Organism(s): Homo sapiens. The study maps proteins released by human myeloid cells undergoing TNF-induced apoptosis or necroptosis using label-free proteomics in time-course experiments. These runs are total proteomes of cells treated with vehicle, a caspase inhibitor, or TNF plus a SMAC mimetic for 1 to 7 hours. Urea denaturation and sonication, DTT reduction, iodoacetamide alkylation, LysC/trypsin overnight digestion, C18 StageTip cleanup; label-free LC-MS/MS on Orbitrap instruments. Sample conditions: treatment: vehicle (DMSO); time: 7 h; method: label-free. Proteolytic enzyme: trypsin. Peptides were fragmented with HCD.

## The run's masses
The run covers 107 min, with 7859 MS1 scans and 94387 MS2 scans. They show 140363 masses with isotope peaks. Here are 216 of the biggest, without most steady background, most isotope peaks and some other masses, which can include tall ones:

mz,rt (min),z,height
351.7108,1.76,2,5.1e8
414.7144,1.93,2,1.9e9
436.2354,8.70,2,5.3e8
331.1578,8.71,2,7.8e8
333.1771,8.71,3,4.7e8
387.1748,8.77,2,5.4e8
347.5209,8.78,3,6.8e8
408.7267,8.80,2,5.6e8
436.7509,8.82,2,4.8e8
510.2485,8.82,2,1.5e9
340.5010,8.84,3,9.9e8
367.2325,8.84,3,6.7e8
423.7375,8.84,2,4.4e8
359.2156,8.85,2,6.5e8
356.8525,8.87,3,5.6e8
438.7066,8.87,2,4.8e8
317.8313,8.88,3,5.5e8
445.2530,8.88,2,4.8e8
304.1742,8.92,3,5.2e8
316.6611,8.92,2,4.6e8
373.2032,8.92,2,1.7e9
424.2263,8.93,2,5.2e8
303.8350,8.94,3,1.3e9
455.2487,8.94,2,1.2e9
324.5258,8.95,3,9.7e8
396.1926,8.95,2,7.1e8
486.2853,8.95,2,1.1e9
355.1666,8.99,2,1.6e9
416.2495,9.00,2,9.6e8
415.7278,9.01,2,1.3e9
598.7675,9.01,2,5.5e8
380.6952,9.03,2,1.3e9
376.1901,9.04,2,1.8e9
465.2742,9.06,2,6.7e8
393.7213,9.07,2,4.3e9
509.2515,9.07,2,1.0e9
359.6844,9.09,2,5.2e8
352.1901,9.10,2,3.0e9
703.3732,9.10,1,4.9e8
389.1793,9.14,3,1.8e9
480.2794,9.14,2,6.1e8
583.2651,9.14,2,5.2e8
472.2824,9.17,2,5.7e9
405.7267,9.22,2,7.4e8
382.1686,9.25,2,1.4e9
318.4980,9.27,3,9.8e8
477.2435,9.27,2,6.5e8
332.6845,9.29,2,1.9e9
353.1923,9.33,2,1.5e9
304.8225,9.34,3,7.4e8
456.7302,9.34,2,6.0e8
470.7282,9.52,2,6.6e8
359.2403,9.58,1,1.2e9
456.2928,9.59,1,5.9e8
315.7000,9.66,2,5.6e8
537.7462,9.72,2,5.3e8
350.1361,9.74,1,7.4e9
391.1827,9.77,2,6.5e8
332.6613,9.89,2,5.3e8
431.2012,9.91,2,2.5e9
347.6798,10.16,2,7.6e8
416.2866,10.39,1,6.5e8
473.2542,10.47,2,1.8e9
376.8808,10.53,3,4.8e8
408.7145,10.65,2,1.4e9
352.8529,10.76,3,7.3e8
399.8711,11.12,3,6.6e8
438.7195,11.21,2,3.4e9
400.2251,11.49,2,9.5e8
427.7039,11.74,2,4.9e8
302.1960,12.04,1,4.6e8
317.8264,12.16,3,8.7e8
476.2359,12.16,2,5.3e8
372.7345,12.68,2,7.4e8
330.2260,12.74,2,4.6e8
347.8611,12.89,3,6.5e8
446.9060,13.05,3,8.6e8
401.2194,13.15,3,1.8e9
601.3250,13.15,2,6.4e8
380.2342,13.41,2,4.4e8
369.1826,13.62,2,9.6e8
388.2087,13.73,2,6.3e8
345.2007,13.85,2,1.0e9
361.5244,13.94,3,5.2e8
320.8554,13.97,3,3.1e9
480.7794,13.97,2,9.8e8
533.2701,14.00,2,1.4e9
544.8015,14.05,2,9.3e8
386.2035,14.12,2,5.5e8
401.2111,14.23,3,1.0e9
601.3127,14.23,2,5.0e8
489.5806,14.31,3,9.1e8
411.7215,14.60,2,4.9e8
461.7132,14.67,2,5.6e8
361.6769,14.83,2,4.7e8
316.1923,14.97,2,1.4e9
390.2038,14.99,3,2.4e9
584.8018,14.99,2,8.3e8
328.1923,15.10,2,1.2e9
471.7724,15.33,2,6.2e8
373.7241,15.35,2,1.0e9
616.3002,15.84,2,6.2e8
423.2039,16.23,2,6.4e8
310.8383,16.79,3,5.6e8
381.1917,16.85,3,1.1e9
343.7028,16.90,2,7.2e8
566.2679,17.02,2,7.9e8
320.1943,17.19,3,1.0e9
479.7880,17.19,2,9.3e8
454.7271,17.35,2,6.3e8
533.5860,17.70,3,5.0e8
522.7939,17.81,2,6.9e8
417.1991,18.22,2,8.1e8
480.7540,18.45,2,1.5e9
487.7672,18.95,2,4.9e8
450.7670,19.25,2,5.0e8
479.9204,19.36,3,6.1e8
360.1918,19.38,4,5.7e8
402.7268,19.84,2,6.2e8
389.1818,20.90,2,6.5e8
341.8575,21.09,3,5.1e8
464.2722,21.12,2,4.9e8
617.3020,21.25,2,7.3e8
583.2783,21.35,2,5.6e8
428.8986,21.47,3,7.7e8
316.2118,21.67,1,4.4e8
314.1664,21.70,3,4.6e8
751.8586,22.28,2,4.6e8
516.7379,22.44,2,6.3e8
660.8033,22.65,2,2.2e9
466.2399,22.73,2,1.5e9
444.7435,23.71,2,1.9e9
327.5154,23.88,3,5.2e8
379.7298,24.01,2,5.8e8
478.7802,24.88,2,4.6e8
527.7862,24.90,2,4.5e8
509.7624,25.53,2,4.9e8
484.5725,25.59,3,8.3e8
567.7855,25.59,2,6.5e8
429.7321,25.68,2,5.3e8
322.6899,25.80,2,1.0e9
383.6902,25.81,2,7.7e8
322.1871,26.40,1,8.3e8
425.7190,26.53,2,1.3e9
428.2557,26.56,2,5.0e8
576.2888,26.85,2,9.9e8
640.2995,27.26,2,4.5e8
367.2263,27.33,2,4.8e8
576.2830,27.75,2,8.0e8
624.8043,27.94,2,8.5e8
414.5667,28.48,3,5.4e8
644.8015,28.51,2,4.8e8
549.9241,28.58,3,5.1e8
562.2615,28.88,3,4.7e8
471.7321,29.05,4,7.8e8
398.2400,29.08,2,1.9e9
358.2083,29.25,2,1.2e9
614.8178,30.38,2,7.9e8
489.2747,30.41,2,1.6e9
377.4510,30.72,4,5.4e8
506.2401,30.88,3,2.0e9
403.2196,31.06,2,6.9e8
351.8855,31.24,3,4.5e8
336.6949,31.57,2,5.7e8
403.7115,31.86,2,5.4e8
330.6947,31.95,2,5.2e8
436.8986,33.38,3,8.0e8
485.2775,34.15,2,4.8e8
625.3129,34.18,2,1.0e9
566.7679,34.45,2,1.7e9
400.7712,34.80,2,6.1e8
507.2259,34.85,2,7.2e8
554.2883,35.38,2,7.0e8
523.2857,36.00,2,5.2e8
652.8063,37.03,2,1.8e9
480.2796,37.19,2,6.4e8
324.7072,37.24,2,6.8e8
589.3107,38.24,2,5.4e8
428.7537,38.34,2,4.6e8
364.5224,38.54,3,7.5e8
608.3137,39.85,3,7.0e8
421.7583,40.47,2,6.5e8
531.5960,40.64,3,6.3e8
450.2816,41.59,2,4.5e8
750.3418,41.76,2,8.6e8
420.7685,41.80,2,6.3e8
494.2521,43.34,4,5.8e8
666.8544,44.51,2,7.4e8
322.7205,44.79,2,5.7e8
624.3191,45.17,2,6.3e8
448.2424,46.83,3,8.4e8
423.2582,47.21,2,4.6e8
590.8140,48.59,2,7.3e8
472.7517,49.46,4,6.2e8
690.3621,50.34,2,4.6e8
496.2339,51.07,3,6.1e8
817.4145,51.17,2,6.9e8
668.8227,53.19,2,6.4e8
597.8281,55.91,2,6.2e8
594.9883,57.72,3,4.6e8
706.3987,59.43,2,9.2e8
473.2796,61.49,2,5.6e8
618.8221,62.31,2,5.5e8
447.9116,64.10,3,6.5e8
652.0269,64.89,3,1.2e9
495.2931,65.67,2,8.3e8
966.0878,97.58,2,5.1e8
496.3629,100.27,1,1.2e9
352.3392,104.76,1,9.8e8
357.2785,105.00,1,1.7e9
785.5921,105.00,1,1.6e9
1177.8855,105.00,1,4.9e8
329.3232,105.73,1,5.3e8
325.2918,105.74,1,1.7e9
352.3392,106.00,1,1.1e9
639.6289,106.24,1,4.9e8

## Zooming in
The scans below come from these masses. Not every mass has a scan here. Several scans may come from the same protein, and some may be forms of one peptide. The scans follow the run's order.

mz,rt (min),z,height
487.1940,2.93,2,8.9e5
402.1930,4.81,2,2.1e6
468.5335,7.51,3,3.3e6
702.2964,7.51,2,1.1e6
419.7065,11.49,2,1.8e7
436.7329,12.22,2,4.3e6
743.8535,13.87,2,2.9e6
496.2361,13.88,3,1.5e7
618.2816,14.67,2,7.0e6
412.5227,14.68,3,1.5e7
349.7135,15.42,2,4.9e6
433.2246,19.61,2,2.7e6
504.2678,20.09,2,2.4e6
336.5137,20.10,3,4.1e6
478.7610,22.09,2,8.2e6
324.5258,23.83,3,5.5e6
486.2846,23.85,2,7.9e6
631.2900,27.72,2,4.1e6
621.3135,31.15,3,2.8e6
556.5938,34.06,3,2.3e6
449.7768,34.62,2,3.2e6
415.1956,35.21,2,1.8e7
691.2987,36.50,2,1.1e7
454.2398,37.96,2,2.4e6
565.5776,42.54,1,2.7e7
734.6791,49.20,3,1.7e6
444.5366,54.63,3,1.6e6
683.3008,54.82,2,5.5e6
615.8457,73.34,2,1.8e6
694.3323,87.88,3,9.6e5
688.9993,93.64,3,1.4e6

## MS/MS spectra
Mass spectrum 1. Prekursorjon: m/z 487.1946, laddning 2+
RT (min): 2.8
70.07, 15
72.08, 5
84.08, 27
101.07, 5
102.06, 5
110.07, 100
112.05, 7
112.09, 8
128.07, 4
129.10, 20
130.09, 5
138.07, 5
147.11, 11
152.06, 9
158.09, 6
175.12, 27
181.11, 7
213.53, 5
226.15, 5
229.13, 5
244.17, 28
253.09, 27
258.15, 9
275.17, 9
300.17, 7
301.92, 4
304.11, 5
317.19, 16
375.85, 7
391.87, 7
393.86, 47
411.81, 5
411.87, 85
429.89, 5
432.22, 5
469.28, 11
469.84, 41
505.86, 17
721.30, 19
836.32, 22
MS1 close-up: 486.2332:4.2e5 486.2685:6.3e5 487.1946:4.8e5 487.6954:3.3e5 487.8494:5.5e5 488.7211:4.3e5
Ion assignments: y1 = 175.12, y3 = 317.19, y4 = 432.22, y6 = 721.30, y7 = 836.32, b2 = 253.09, y1-NH3 = 158.09, y2-NH3 = 229.13, y3-NH3 = 300.17, imm E = 102.06, imm H = 110.07, imm R-NH3 = 112.09
Best hit: HDC(+57.02)EDAAR - 99%
Source protein: Dolichol-phosphate mannosyltransferase subunit 3 (DPM3, Q9P2X0)

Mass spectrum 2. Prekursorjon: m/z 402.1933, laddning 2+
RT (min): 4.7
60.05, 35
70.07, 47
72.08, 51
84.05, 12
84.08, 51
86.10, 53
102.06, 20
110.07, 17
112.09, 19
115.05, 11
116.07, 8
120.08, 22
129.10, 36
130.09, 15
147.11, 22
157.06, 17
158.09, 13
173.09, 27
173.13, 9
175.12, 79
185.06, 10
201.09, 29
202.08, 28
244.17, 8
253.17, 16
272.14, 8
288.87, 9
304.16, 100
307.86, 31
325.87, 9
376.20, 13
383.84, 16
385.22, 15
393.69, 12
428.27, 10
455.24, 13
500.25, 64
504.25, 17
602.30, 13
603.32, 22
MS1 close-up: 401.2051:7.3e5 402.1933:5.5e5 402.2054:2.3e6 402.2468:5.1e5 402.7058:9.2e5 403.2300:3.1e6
Ion assignments: y1 = 147.11, y4 = 455.24, y5 = 602.30, b2 = 202.08, y1-H2O = 129.10, y1-NH3 = 130.09, b2-NH3 = 185.06, a1 = 60.05, imm K-NH3 = 84.08, imm H = 110.07, imm F = 120.08
Best hit: SNFGNHK - 90%
Source protein: Ribonuclease P protein subunit p40 (RPP40, O75818)

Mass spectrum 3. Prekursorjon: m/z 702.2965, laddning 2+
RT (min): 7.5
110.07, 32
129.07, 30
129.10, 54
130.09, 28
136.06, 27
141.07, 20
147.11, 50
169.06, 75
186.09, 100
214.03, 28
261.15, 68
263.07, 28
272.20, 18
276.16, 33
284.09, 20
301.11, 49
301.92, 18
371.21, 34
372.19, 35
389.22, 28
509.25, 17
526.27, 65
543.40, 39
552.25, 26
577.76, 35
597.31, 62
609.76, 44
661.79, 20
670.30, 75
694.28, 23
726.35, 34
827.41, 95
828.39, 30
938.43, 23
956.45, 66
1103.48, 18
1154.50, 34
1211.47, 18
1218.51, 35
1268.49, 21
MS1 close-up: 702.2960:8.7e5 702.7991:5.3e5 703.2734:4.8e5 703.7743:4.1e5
Ion assignments: y1 = 147.11, y2 = 261.15, y3 = 389.22, y4 = 526.27, y5 = 597.31, y6 = 726.35, y7 = 827.41, y8 = 956.45, y9 = 1103.48, y9^2+ = 552.25, y10 = 1218.51, y10^2+ = 609.76, b2 = 186.09, b3 = 301.11, y1-H2O = 129.10, y1-NH3 = 130.09, y3-H2O = 371.21, y3-NH3 = 372.19, y4-NH3 = 509.25, y8-H2O = 938.43, y10-CH4SO^2+ = 577.76, b2-NH3 = 169.06, b3-NH3 = 284.09, p-CH4SO^2+ = 670.30, int DM(+15.99) = 263.07, imm H = 110.07
Best hit: GQDM(+15.99)ETEAHQNK - 99%
Source protein: Transmembrane emp24 domain-containing protein 2 (TMED2, Q15363)

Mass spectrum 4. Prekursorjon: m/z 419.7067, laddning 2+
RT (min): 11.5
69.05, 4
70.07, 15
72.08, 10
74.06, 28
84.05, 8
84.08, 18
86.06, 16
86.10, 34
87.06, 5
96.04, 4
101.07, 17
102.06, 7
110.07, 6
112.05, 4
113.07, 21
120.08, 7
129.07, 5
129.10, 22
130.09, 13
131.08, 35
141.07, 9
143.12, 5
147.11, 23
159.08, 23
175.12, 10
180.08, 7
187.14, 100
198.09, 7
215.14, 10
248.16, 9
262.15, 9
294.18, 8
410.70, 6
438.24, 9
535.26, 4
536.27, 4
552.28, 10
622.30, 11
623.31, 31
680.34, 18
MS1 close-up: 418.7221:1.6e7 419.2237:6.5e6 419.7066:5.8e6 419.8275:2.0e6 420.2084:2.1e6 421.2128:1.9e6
Ion assignments: y1 = 147.11, y2 = 294.18, y4 = 438.24, y5 = 552.28, y6 = 623.31, y7 = 680.34, b2 = 159.08, y1-H2O = 129.10, y1-NH3 = 130.09, y5-NH3 = 535.26, b2-H2O = 141.07, b3-H2O = 198.09, a2 = 131.08, p-H2O^2+ = 410.70, imm T = 74.06, imm K-NH3 = 84.08, imm N = 87.06, imm F = 120.08
Best hit: GTGANGSFK - 99%
Source protein: Histone H1.10 (H1-10, Q92522)

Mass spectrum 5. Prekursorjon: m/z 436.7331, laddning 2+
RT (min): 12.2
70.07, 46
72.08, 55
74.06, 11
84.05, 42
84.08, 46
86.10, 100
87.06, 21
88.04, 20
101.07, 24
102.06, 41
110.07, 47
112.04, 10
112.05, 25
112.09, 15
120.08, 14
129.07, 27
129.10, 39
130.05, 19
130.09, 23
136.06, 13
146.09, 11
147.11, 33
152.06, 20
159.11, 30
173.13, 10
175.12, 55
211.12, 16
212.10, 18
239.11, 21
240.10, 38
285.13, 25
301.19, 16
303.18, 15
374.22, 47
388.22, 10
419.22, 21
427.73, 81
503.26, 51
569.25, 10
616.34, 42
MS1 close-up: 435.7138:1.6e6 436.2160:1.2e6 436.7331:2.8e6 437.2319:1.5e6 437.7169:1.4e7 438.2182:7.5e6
Ion assignments: y1 = 175.12, y2 = 303.18, y3 = 374.22, y4 = 503.26, y5 = 616.34, b2-H2O = 239.11, b2-NH3 = 240.10, a1 = 101.07, p-H2O^2+ = 427.73, imm E-H2O = 84.05, imm L/I = 86.10, imm E = 102.06, imm R-NH3 = 112.09
Best hit: QQLEAQR - 99%
Source protein: Homer protein homolog 3 (HOMER3, Q9NSC5)

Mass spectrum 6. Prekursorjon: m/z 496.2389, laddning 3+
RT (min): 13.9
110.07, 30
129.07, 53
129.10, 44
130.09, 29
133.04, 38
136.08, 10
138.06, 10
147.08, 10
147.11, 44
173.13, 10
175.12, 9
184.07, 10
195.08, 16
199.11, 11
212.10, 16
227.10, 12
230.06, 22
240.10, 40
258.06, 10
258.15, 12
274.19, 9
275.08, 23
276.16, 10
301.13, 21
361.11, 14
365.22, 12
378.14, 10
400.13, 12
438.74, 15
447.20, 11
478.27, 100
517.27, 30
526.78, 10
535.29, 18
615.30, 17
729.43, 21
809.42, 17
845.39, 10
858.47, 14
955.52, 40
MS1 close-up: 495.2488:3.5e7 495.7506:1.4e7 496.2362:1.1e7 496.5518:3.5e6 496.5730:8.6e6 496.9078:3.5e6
Ion assignments: y1 = 147.11, y2 = 276.16, y6 = 729.43, y6^2+ = 365.22, y7 = 858.47, y8 = 955.52, y8^2+ = 478.27, y9^2+ = 535.29, y10^2+ = 615.30, y1-H2O = 129.10, y1-NH3 = 130.09, y2-H2O = 258.15, y9-NH3^2+ = 526.78, b2-H2O = 240.10, b3-H2O = 400.13, int PE-CO = 199.11, int NP = 212.10, int PE = 227.10, int C(+57.02)N = 275.08, imm C(cam) = 133.04
Best hit: EQC(+57.02)NPETRPVEK - 99%
Source protein: Zinc finger HIT domain-containing protein 3 (ZNHIT3, Q15649)

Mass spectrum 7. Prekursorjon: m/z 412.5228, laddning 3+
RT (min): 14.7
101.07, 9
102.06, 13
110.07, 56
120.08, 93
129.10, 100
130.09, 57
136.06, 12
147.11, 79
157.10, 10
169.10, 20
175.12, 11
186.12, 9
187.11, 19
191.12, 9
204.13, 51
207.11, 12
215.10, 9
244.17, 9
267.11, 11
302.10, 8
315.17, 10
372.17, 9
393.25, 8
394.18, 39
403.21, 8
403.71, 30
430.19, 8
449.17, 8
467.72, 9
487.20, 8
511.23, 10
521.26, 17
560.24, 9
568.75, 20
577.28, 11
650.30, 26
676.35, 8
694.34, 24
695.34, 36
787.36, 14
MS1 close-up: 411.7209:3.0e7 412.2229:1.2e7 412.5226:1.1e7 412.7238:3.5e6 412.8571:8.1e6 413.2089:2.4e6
Ion assignments: y1 = 147.11, y2 = 204.13, y5 = 521.26, y6 = 650.30, y7 = 787.36, y7^2+ = 394.18, y8^2+ = 467.72, y9^2+ = 511.23, y10^2+ = 568.75, b2 = 215.10, y1-H2O = 129.10, y1-NH3 = 130.09, y2-H2O = 186.12, y3-H2O = 315.17, y10-NH3^2+ = 560.24, a2 = 187.11, int HE = 267.11, int SFH = 372.17, int DSFH = 487.20, imm E = 102.06, imm H = 110.07, imm F = 120.08
Best hit: VDSFHESTEGK - 99%
Source protein: U4/U6 small nuclear ribonucleoprotein Prp31 (PRPF31, Q8WWY3)

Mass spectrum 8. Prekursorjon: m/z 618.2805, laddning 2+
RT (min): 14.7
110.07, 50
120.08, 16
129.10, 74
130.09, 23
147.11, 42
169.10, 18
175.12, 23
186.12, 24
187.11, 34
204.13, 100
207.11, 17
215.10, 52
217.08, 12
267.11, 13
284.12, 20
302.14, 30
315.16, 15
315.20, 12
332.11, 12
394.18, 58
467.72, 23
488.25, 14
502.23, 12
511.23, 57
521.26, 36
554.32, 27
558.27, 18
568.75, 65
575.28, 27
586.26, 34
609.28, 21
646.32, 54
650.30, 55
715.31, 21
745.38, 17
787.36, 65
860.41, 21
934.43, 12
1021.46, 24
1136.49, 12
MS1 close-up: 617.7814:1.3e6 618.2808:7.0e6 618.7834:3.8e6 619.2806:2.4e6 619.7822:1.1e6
The same neutral mass as scan 7, at another charge and at about the same time. Shared peaks include scan 7's y2, y5, y6, y7, y7^2+, y8^2+, y9^2+ and y10^2+.
Ion assignments: y1 = 147.11, y2 = 204.13, y5 = 521.26, y6 = 650.30, y7 = 787.36, y7^2+ = 394.18, y8 = 934.43, y8^2+ = 467.72, y9 = 1021.46, y9^2+ = 511.23, y10 = 1136.49, y10^2+ = 568.75, b2 = 215.10, b3 = 302.14, b5 = 586.26, b6 = 715.31, y1-H2O = 129.10, y1-NH3 = 130.09, y2-H2O = 186.12, y3-H2O = 315.16, y9-H2O^2+ = 502.23, b3-H2O = 284.12, a2 = 187.11, a5 = 558.27, p-H2O^2+ = 609.28, int ES = 217.08, int HE = 267.11, imm H = 110.07, imm F = 120.08
Best hit: VDSFHESTEGK - 99%
Source protein: U4/U6 small nuclear ribonucleoprotein Prp31 (PRPF31, Q8WWY3)

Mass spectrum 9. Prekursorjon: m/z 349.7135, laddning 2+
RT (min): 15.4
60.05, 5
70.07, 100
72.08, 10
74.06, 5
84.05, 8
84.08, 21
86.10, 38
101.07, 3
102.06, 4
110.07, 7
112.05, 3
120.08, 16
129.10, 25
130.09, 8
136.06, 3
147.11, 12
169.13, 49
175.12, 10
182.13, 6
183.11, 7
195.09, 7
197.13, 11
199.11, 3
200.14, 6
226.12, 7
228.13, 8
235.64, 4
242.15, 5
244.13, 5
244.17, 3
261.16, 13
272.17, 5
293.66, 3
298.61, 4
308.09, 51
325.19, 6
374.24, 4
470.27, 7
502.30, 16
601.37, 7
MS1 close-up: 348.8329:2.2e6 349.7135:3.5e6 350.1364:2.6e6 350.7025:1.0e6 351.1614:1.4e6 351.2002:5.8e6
Ion assignments: y1 = 147.11, y2 = 261.16, y3 = 374.24, y5 = 502.30, y6 = 601.37, b2 = 197.13, b4 = 325.19, y1-H2O = 129.10, y1-NH3 = 130.09, y2-NH3 = 244.13, a2 = 169.13, int LN-CO = 200.14, int LN = 228.13, int GAL = 242.15, imm P = 70.07, imm V = 72.08, imm K-NH3 = 84.08, imm L/I = 86.10
Best hit: PVGALNK - 98%
Source protein: Protein FAN (NSMAF, Q92636)

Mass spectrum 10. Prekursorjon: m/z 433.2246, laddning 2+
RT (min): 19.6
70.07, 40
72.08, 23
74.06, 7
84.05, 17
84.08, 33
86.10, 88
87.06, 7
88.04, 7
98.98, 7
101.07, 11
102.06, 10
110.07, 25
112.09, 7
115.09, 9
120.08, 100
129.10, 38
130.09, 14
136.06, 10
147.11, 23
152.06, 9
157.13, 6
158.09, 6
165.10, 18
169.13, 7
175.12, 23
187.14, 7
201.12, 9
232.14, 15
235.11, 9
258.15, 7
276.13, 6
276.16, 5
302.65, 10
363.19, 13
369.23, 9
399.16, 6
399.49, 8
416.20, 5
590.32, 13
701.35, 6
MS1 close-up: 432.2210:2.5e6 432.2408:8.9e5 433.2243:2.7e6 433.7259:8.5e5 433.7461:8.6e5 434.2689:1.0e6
Ion assignments: y1 = 147.11, y2 = 276.16, y3 = 363.19, y5 = 590.32, b2 = 276.13, y1-H2O = 129.10, y1-NH3 = 130.09, y2-H2O = 258.15, y6-NH3 = 701.35, int IS = 201.12, imm E-H2O = 84.05, imm K-NH3 = 84.08, imm L/I = 86.10, imm N = 87.06, imm Q = 101.07, imm E = 102.06, imm F = 120.08
Best hit: FQNISEK - 95%
Source protein: Protein FAN (NSMAF, Q92636)

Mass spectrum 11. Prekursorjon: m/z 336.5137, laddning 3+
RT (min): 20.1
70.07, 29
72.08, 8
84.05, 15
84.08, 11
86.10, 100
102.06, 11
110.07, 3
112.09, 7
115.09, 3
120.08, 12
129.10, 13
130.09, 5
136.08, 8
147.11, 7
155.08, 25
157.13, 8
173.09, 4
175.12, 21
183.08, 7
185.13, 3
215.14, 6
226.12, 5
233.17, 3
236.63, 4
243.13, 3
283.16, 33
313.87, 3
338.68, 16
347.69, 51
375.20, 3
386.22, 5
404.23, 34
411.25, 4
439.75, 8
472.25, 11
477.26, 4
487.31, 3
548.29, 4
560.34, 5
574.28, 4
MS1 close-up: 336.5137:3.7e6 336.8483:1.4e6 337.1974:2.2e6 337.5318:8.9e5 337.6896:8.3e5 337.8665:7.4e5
Ion assignments: y1 = 175.12, y4^2+ = 283.16, y5^2+ = 347.69, y6^2+ = 404.23, y7^2+ = 439.75, y3-NH3 = 477.26, y4-NH3 = 548.29, y5-H2O^2+ = 338.68, b2-H2O = 183.08, a1 = 102.06, a2 = 173.09, int AL-CO = 157.13, int AL = 185.13, int LE-CO = 215.14, int LE = 243.13, imm E-H2O = 84.05, imm L/I = 86.10, imm R-NH3 = 112.09, imm Y = 136.08
Best hit: EALEAYRR - 99%
Source protein: DNA polymerase epsilon subunit 3 (POLE3, Q9NRF9)

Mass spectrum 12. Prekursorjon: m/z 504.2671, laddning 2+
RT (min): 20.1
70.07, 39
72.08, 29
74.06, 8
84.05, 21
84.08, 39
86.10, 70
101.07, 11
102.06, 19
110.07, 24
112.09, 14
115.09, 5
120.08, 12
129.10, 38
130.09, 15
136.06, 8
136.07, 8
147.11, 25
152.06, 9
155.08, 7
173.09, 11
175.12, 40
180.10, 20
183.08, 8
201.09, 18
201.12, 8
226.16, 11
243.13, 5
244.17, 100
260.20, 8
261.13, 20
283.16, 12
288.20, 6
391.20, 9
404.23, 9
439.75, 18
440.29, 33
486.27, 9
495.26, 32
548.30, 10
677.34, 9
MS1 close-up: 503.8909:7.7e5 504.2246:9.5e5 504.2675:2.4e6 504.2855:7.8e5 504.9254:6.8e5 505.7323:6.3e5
The same neutral mass as scan 11, at another charge and at about the same time. The peaks in common include that scan's y1, y4^2+, y6^2+ and y7^2+.
Ion assignments: y1 = 175.12, y4^2+ = 283.16, y6^2+ = 404.23, y7^2+ = 439.75, b2 = 201.09, y4-NH3 = 548.30, y5-NH3 = 677.34, b2-H2O = 183.08, a1 = 102.06, a2 = 173.09, p-H2O^2+ = 495.26, imm E-H2O = 84.05, imm L/I = 86.10, imm R-NH3 = 112.09, imm Y = 136.07
Best hit: EALEAYRR - 95%
Source protein: DNA polymerase epsilon subunit 3 (POLE3, Q9NRF9)

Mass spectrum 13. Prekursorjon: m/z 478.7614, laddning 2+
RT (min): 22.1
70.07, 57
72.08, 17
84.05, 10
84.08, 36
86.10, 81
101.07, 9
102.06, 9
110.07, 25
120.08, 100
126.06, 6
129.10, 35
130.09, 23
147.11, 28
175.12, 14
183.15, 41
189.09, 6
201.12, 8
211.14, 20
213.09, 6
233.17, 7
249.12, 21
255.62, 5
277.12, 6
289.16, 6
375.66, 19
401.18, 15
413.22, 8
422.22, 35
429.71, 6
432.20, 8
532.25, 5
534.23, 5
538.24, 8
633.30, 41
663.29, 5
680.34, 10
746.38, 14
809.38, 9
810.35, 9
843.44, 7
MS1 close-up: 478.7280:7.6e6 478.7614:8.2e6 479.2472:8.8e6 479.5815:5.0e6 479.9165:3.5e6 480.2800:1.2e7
Ion assignments: y1 = 175.12, y2 = 289.16, y4 = 532.25, y5 = 633.30, y6 = 746.38, y7 = 843.44, y7^2+ = 422.22, b2 = 211.14, y3-NH3 = 401.18, y7-H2O^2+ = 413.22, a2 = 183.15, imm P = 70.07, imm E-H2O = 84.05, imm L/I = 86.10, imm E = 102.06
Best hit: IPITNENR - 99%
Source protein: Ubiquitin-protein ligase E3A (UBE3A, Q05086)

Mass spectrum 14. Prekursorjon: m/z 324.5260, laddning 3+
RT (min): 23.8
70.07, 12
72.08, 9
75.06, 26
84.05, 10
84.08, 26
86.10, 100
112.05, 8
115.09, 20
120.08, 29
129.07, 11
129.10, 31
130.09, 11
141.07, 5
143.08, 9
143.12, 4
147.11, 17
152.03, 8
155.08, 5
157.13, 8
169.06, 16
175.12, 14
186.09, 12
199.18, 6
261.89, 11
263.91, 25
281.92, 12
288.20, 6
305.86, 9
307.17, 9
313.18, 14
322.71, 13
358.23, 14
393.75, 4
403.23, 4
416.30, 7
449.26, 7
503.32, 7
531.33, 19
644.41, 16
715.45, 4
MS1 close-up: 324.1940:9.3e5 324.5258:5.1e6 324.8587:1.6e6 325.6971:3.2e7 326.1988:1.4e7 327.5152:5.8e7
Ion assignments: y1 = 147.11, y3 = 416.30, y4 = 531.33, y5 = 644.41, y5^2+ = 322.71, y6 = 715.45, y6^2+ = 358.23, y7^2+ = 393.75, b2 = 186.09, y1-H2O = 129.10, y1-NH3 = 130.09, y8-NH3^2+ = 449.26, b2-NH3 = 169.06, int AA-CO = 115.09, int AA = 143.08, imm Q-NH3 = 84.05, imm K-NH3 = 84.08, imm L/I = 86.10
Best hit: GQAALDRLK - 99%
Source protein: Large ribosomal subunit protein uL13 (RPL13A, P40429)

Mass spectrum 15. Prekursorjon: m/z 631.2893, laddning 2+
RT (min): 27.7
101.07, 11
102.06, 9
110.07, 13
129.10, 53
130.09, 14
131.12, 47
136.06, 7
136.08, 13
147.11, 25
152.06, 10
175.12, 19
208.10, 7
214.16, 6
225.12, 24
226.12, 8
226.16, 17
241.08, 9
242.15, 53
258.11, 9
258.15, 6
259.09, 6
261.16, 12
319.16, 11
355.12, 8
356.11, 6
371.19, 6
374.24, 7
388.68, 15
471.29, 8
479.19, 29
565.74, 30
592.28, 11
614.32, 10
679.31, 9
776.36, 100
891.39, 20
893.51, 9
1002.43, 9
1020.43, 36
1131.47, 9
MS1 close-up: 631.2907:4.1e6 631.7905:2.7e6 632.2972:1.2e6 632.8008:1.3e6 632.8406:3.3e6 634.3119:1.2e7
Ion assignments: y1 = 147.11, y3 = 319.16, y4 = 479.19, y5 = 592.28, y6 = 679.31, y7 = 776.36, y7^2+ = 388.68, y8 = 891.39, y9 = 1020.43, b2 = 242.15, b3 = 371.19, y1-H2O = 129.10, y1-NH3 = 130.09, y9-H2O = 1002.43, y10-NH3 = 1131.47, y10-H2O^2+ = 565.74, b2-NH3 = 225.12, a2 = 214.16, int QE = 258.11, imm Q = 101.07, imm E = 102.06
Best hit: IQEDPSLC(+57.02)GDK - 99%
Source protein: COMM domain-containing protein 9 (COMMD9, Q9P000)

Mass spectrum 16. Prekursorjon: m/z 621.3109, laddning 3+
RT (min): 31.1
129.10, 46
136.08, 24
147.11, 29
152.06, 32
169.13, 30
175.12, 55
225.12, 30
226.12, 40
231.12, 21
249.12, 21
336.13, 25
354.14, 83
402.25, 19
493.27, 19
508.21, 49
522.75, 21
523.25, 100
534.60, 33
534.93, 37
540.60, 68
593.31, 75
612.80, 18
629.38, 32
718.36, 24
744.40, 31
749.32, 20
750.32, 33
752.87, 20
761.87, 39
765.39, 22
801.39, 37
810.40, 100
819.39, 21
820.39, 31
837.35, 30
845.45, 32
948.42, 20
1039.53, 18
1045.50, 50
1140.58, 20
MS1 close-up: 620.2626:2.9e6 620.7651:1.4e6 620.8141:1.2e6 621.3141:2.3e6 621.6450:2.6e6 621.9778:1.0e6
Ion assignments: y1 = 175.12, y3 = 402.25, y5 = 629.38, y6 = 744.40, y7 = 845.45, y9 = 1039.53, y10 = 1140.58, y13^2+ = 718.36, y14^2+ = 761.87, y15^2+ = 810.40, y15^3+ = 540.60, y11-NH3^2+ = 612.80, y14-H2O^2+ = 752.87, y15-H2O^2+ = 801.39, b2-H2O = 225.12, int HTD-H2O = 336.13, int HTD = 354.14
Best hit: (+42.01)-SLPSGHTTGHTDQVVQR - 99%
Source protein: Nuclear RNA export factor 3 (NXF3, Q9H4D5)

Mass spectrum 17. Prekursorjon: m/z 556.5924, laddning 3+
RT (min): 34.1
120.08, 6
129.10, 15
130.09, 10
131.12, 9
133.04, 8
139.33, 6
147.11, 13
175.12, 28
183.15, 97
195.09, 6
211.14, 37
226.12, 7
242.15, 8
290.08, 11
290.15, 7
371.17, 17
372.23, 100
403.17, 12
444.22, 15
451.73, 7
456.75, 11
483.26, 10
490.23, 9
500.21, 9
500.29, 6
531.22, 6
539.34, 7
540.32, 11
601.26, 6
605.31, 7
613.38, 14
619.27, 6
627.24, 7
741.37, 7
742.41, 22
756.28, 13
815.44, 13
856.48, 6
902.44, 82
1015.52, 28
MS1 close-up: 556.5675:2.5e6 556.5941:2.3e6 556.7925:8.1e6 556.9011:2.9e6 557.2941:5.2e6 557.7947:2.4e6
Ion assignments: y1 = 147.11, y5 = 605.31, y7 = 815.44, y8^2+ = 456.75, b2 = 195.09, b6 = 627.24, b7 = 756.28, y1-H2O = 129.10, y1-NH3 = 130.09, imm F = 120.08
Best hit: GHDSTEEPPLFSSHK - 90%
Source protein: Diamine oxidase [copper-containing] (AOC1, P19801)

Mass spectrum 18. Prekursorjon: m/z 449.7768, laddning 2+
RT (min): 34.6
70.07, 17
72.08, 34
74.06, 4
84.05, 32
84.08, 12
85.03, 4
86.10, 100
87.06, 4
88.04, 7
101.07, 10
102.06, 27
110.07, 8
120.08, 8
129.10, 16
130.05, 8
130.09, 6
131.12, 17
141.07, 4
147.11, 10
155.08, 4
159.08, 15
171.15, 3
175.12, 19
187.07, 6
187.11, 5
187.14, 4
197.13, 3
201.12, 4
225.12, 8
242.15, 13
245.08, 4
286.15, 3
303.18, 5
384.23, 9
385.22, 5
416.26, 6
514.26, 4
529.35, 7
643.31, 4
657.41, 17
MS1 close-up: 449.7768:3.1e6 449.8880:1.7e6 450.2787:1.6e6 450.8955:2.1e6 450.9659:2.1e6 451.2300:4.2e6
Ion assignments: y1 = 175.12, y2 = 303.18, y3 = 416.26, y4 = 529.35, y5 = 657.41, b2 = 242.15, y2-NH3 = 286.15, b2-NH3 = 225.12, imm Q-NH3 = 84.05, imm L/I = 86.10, imm Q = 101.07
Best hit: LQQLLQR - 90%
Source protein: Ribosomal RNA processing protein 36 homolog (RRP36, Q96EU6) (or a close relative)

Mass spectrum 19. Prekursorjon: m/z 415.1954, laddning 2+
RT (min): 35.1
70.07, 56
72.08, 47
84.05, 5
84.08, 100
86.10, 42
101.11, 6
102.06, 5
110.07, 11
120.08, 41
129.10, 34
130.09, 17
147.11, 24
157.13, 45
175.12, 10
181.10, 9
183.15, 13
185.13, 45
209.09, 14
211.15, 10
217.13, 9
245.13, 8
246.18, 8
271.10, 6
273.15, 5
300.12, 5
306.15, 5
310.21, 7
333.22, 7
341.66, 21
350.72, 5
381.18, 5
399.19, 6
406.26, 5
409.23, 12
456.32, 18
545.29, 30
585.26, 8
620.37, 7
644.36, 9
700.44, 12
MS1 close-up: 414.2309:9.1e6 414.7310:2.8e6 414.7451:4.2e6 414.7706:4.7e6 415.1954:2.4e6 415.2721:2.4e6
Ion assignments: y2 = 271.10, y5 = 585.26, y6^2+ = 341.66, b2 = 245.13, a2 = 217.13, imm P = 70.07, imm L/I = 86.10, imm H = 110.07, imm F = 120.08
Best hit: FPSINHD - 85%
Source protein: CTP synthase 1 (CTPS1, P17812)

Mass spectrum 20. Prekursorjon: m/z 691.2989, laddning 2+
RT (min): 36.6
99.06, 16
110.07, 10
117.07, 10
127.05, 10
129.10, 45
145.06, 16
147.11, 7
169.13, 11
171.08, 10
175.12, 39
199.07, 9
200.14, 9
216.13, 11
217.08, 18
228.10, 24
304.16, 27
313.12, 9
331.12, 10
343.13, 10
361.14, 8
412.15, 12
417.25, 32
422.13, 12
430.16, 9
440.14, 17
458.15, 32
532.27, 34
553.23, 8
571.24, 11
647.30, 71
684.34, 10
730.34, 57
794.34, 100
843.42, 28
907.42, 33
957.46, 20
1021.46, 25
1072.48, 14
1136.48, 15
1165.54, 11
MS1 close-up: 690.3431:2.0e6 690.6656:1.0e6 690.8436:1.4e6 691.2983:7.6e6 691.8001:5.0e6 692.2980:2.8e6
Ion assignments: y1 = 175.12, y2 = 304.16, y3 = 417.25, y4 = 532.27, y5 = 647.30, y6 = 794.34, y7 = 907.42, y8 = 1021.46, y9 = 1136.48, b2 = 145.06, b4 = 361.14, y6-CH4SO = 730.34, y7-CH4SO = 843.42, y8-CH4SO = 957.46, b2-H2O = 127.05, b3-H2O = 228.10, b4-H2O = 343.13, b5-NH3 = 458.15, b6-NH3 = 571.24, a2 = 117.07, int TD-H2O = 199.07, int TD = 217.08, int TDN-H2O = 313.12, int TDN = 331.12
Best hit: GSTDNLM(+15.99)DDIER - 99%
Source protein: T-complex protein 1 subunit theta (CCT8, P50990)

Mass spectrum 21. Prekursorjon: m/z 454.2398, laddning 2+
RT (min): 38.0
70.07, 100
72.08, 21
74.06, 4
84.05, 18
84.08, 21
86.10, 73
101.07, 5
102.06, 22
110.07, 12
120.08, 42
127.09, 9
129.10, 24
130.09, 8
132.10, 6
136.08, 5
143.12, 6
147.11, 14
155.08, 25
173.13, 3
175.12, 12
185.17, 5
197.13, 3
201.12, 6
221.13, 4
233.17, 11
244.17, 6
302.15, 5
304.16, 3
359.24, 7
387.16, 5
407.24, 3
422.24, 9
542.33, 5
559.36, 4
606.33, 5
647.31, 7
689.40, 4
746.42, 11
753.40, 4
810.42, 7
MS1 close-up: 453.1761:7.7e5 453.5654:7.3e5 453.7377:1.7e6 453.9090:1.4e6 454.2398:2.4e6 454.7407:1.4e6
Ion assignments: y1 = 147.11, y3 = 407.24, y5 = 606.33, y6 = 753.40, y7 = 810.42, b2 = 155.08, b3 = 302.15, y1-H2O = 129.10, y1-NH3 = 130.09, y5-CH4SO = 542.33, y6-CH4SO = 689.40, y7-CH4SO = 746.42, a2 = 127.09, p-CH4SO^2+ = 422.24, imm P = 70.07, imm Q-NH3 = 84.05, imm K-NH3 = 84.08, imm L/I = 86.10, imm Q = 101.07, imm F = 120.08
Best hit: PGFAQM(+15.99)LK - 99%
Source protein: T-complex protein 1 subunit theta (CCT8, P50990)

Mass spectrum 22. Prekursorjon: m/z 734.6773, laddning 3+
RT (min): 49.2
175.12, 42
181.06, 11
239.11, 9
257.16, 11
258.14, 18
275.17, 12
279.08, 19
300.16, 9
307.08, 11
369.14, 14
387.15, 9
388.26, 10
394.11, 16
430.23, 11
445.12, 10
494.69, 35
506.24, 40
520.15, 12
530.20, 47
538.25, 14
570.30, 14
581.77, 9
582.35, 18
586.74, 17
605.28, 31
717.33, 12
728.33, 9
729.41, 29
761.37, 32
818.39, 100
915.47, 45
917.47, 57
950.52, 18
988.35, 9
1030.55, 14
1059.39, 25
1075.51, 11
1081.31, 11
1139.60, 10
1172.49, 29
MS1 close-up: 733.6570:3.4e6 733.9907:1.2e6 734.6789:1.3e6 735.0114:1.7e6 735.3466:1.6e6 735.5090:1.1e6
Ion assignments: y1 = 175.12, y5 = 605.28, y7 = 761.37, y8 = 818.39, y9 = 917.47, y10 = 1030.55, b9 = 988.35, b9^2+ = 494.69, b10 = 1059.39, b10^2+ = 530.20, b11 = 1172.49, b11^2+ = 586.74, y2-NH3 = 257.16
Best hit: AM(+15.99)AHC(+57.02)GSQEALIVGGVGC(+57.02)NVR - 90%
Source protein: tRNA N6-adenosine threonylcarbamoyltransferase (OSGEP, Q9NPF4)

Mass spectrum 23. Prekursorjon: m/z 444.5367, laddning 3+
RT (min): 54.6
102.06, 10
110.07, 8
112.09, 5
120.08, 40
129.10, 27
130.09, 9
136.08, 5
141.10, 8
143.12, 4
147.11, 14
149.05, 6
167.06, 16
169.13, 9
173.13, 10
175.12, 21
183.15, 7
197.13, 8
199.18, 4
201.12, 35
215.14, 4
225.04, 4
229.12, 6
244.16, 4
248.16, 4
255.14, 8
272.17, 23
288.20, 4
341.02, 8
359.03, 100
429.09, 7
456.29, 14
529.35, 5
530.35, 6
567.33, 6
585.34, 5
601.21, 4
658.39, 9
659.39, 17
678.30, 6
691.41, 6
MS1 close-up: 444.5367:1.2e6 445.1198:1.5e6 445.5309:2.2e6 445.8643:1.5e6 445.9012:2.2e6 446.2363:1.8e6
Ion assignments: y1 = 175.12, y2 = 272.17, y4 = 456.29, y5 = 585.34, y2-NH3 = 255.14, y5-H2O = 567.33, imm E = 102.06, imm R-NH3 = 112.09, imm F = 120.08
Best hit: KFAEAFEAIPR with an iron(III) ion in place of three protons (+52.911 Da); the site is not settled - 40%
Source protein: T-complex protein 1 subunit theta (CCT8, P50990), if the peptide is right

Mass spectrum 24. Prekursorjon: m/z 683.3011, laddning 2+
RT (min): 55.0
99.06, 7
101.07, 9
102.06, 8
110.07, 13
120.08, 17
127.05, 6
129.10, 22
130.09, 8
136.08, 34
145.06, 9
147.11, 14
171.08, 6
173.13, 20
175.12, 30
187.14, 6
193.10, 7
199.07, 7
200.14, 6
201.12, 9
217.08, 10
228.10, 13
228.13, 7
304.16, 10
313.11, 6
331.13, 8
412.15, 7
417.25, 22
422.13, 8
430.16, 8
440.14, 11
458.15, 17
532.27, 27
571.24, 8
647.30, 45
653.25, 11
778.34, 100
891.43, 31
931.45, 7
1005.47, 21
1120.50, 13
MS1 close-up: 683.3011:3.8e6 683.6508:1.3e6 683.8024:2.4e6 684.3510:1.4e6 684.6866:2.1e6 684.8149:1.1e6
Relative to scan 20, the neutral mass is about 16.00 Da lighter. The peaks in common include that scan's b2, y1, y2, y3, y4 and y5. Shifted by that mass: scan 20's y6 to 778.34, y7 to 891.43, y8 to 1005.47, y9 to 1120.50.
Ion assignments: y1 = 175.12, y2 = 304.16, y3 = 417.25, y4 = 532.27, y5 = 647.30, y6 = 778.34, y7 = 891.43, y8 = 1005.47, y9 = 1120.50, b2 = 145.06, b2-H2O = 127.05, b3-H2O = 228.10, b5-NH3 = 458.15, b6-NH3 = 571.24, int TD-H2O = 199.07, int NL-CO = 200.14, int TD = 217.08, int NL = 228.13, int TDN-H2O = 313.11, int TDN = 331.13, imm E = 102.06
Best hit: GSTDNLMDDIER - 99%
Source protein: T-complex protein 1 subunit theta (CCT8, P50990)

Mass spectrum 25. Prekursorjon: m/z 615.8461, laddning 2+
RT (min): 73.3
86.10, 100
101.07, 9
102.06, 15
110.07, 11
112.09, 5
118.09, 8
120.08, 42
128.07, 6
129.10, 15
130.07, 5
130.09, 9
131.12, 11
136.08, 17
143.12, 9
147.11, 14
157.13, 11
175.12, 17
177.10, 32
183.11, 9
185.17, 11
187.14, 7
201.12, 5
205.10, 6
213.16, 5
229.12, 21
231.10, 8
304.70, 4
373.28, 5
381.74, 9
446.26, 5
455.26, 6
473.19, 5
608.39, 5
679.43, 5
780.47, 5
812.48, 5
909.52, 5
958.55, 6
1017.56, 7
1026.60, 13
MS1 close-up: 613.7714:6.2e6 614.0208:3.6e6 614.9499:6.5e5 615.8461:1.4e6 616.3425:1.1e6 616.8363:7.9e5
Ion assignments: y1 = 118.09, y9 = 1026.60, b2 = 205.10, b7 = 812.48, y2-H2O = 229.12, a2 = 177.10, int TE = 231.10, int PLRLQA = 679.43, imm L/I = 86.10, imm Q = 101.07, imm E = 102.06, imm R-NH3 = 112.09, imm F = 120.08
Best hit: GFPLRLQATEV - 30%
Source protein: Multifunctional methyltransferase subunit TRM112-like protein (TRMT112, Q9UI30), if the peptide is right

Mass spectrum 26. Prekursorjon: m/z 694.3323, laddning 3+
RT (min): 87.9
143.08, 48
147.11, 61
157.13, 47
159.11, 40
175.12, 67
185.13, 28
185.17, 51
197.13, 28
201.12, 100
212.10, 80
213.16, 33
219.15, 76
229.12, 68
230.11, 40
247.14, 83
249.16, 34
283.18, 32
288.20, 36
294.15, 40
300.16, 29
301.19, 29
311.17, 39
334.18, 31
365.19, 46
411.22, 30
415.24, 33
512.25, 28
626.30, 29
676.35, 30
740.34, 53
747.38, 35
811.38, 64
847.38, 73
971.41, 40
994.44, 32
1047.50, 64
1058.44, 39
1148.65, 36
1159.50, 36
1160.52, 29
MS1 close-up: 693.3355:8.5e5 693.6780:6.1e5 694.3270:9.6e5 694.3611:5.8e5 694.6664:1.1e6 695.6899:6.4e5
Ion assignments: y1 = 147.11, y2 = 294.15, y3 = 365.19, y5 = 626.30, y6 = 740.34, y7 = 811.38, y8 = 971.41, y9 = 1058.44, y10 = 1159.50, b2 = 143.08, b3 = 230.11, y7-CH4SO = 747.38, y9-CH4SO = 994.44, b3-H2O = 212.10, b4-H2O = 311.17, int SVF = 334.18
Best hit: AASVFVLYATSC(+57.02)ANNFAM(+15.99)K - 99%
Source protein: DNA polymerase epsilon subunit 3 (POLE3, Q9NRF9)

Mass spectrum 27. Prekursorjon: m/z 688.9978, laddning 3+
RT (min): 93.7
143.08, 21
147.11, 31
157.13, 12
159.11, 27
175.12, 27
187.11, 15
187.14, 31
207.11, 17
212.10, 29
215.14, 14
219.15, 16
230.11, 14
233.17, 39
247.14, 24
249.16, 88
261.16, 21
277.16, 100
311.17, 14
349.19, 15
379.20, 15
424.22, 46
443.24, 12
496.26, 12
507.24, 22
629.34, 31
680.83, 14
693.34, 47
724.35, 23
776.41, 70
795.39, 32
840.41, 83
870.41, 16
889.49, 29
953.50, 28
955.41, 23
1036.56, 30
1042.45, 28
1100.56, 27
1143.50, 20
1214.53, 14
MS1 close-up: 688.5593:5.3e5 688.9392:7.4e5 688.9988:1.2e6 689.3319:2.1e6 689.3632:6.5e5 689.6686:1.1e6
Against scan 26, this peptide measures about 16.00 Da lighter. The peaks in common include scan 26's b2, b3 and y1. Moved by the same mass: that scan's y3 to 349.19, y6 to 724.35, y7 to 795.39, y8 to 955.41, y9 to 1042.45.
Ion assignments: y1 = 147.11, y3 = 349.19, y4 = 496.26, y6 = 724.35, y7 = 795.39, y8 = 955.41, y9 = 1042.45, y10 = 1143.50, y11 = 1214.53, b2 = 143.08, b3 = 230.11, b3-H2O = 212.10, b4-H2O = 311.17
Best hit: AASVFVLYATSC(+57.02)ANNFAMK - 99%
Source protein: DNA polymerase epsilon subunit 3 (POLE3, Q9NRF9)
Probably co-isolated: YLFIFSVANM(+15.99)R, 2+, precursor 688.85. Ions: y1 = 175.12, b2 = 277.16, b3 = 424.22, y4 = 507.24, y6 = 693.34, y7 = 840.41, y8 = 953.50, y9 = 1100.56

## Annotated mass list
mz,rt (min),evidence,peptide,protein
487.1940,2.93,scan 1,HDC(+57.02)EDAAR,DPM3
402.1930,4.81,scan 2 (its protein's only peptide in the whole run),SNFGNHK,RPP40 (rests on one peptide)
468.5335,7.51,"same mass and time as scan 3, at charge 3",GQDM(+15.99)ETEAHQNK,TMED2
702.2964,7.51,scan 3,GQDM(+15.99)ETEAHQNK,TMED2
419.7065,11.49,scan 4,GTGANGSFK,H1-10
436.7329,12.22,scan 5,QQLEAQR,HOMER3
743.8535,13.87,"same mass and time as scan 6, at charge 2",EQC(+57.02)NPETRPVEK,ZNHIT3
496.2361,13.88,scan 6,EQC(+57.02)NPETRPVEK,ZNHIT3
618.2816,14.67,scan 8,VDSFHESTEGK,PRPF31
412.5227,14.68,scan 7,VDSFHESTEGK,PRPF31
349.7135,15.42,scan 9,PVGALNK,NSMAF
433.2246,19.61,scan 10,FQNISEK,NSMAF
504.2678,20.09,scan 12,EALEAYRR,POLE3
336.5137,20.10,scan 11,EALEAYRR,POLE3
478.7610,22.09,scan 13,IPITNENR,UBE3A
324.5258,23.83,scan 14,GQAALDRLK,RPL13A
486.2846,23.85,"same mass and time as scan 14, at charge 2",GQAALDRLK,RPL13A
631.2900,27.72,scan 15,IQEDPSLC(+57.02)GDK,COMMD9
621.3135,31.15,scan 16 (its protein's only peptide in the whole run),(+42.01)-SLPSGHTTGHTDQVVQR,NXF3 (rests on one peptide)
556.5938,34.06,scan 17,GHDSTEEPPLFSSHK,AOC1
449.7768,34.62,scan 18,LQQLLQR,RRP36 (or a close relative)
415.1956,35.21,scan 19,FPSINHD,CTPS1
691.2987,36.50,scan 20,GSTDNLM(+15.99)DDIER,CCT8
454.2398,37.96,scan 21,PGFAQM(+15.99)LK,CCT8
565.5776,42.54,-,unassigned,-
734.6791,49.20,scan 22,AM(+15.99)AHC(+57.02)GSQEALIVGGVGC(+57.02)NVR,OSGEP
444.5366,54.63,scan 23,KFAEAFEAIPR + an iron(III) ion in place of three protons (+52.911 Da) (site open) (only a guess),"CCT8, if the peptide is right"
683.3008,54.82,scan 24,GSTDNLMDDIER,CCT8
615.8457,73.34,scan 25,GFPLRLQATEV (only a guess),"TRMT112, if the peptide is right"
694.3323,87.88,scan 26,AASVFVLYATSC(+57.02)ANNFAM(+15.99)K,POLE3
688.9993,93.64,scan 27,AASVFVLYATSC(+57.02)ANNFAMK,POLE3

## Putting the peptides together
- Scans 9 and 10: 2 peptides of Protein FAN (NSMAF, Q92636). These scans cover residues 187-193 and 362-368 of its 917 residues.
- Scans 11, 12, 26 and 27: 2 peptides of DNA polymerase epsilon subunit 3 (POLE3, Q9NRF9). These scans cover residues 40-58 and 87-94 of its 147 residues.
- Scans 20, 21 and 24: 2 peptides of T-complex protein 1 subunit theta (CCT8, P50990). These scans cover residues 9-16 and 379-390 of its 548 residues. Scan 23 may belong here too.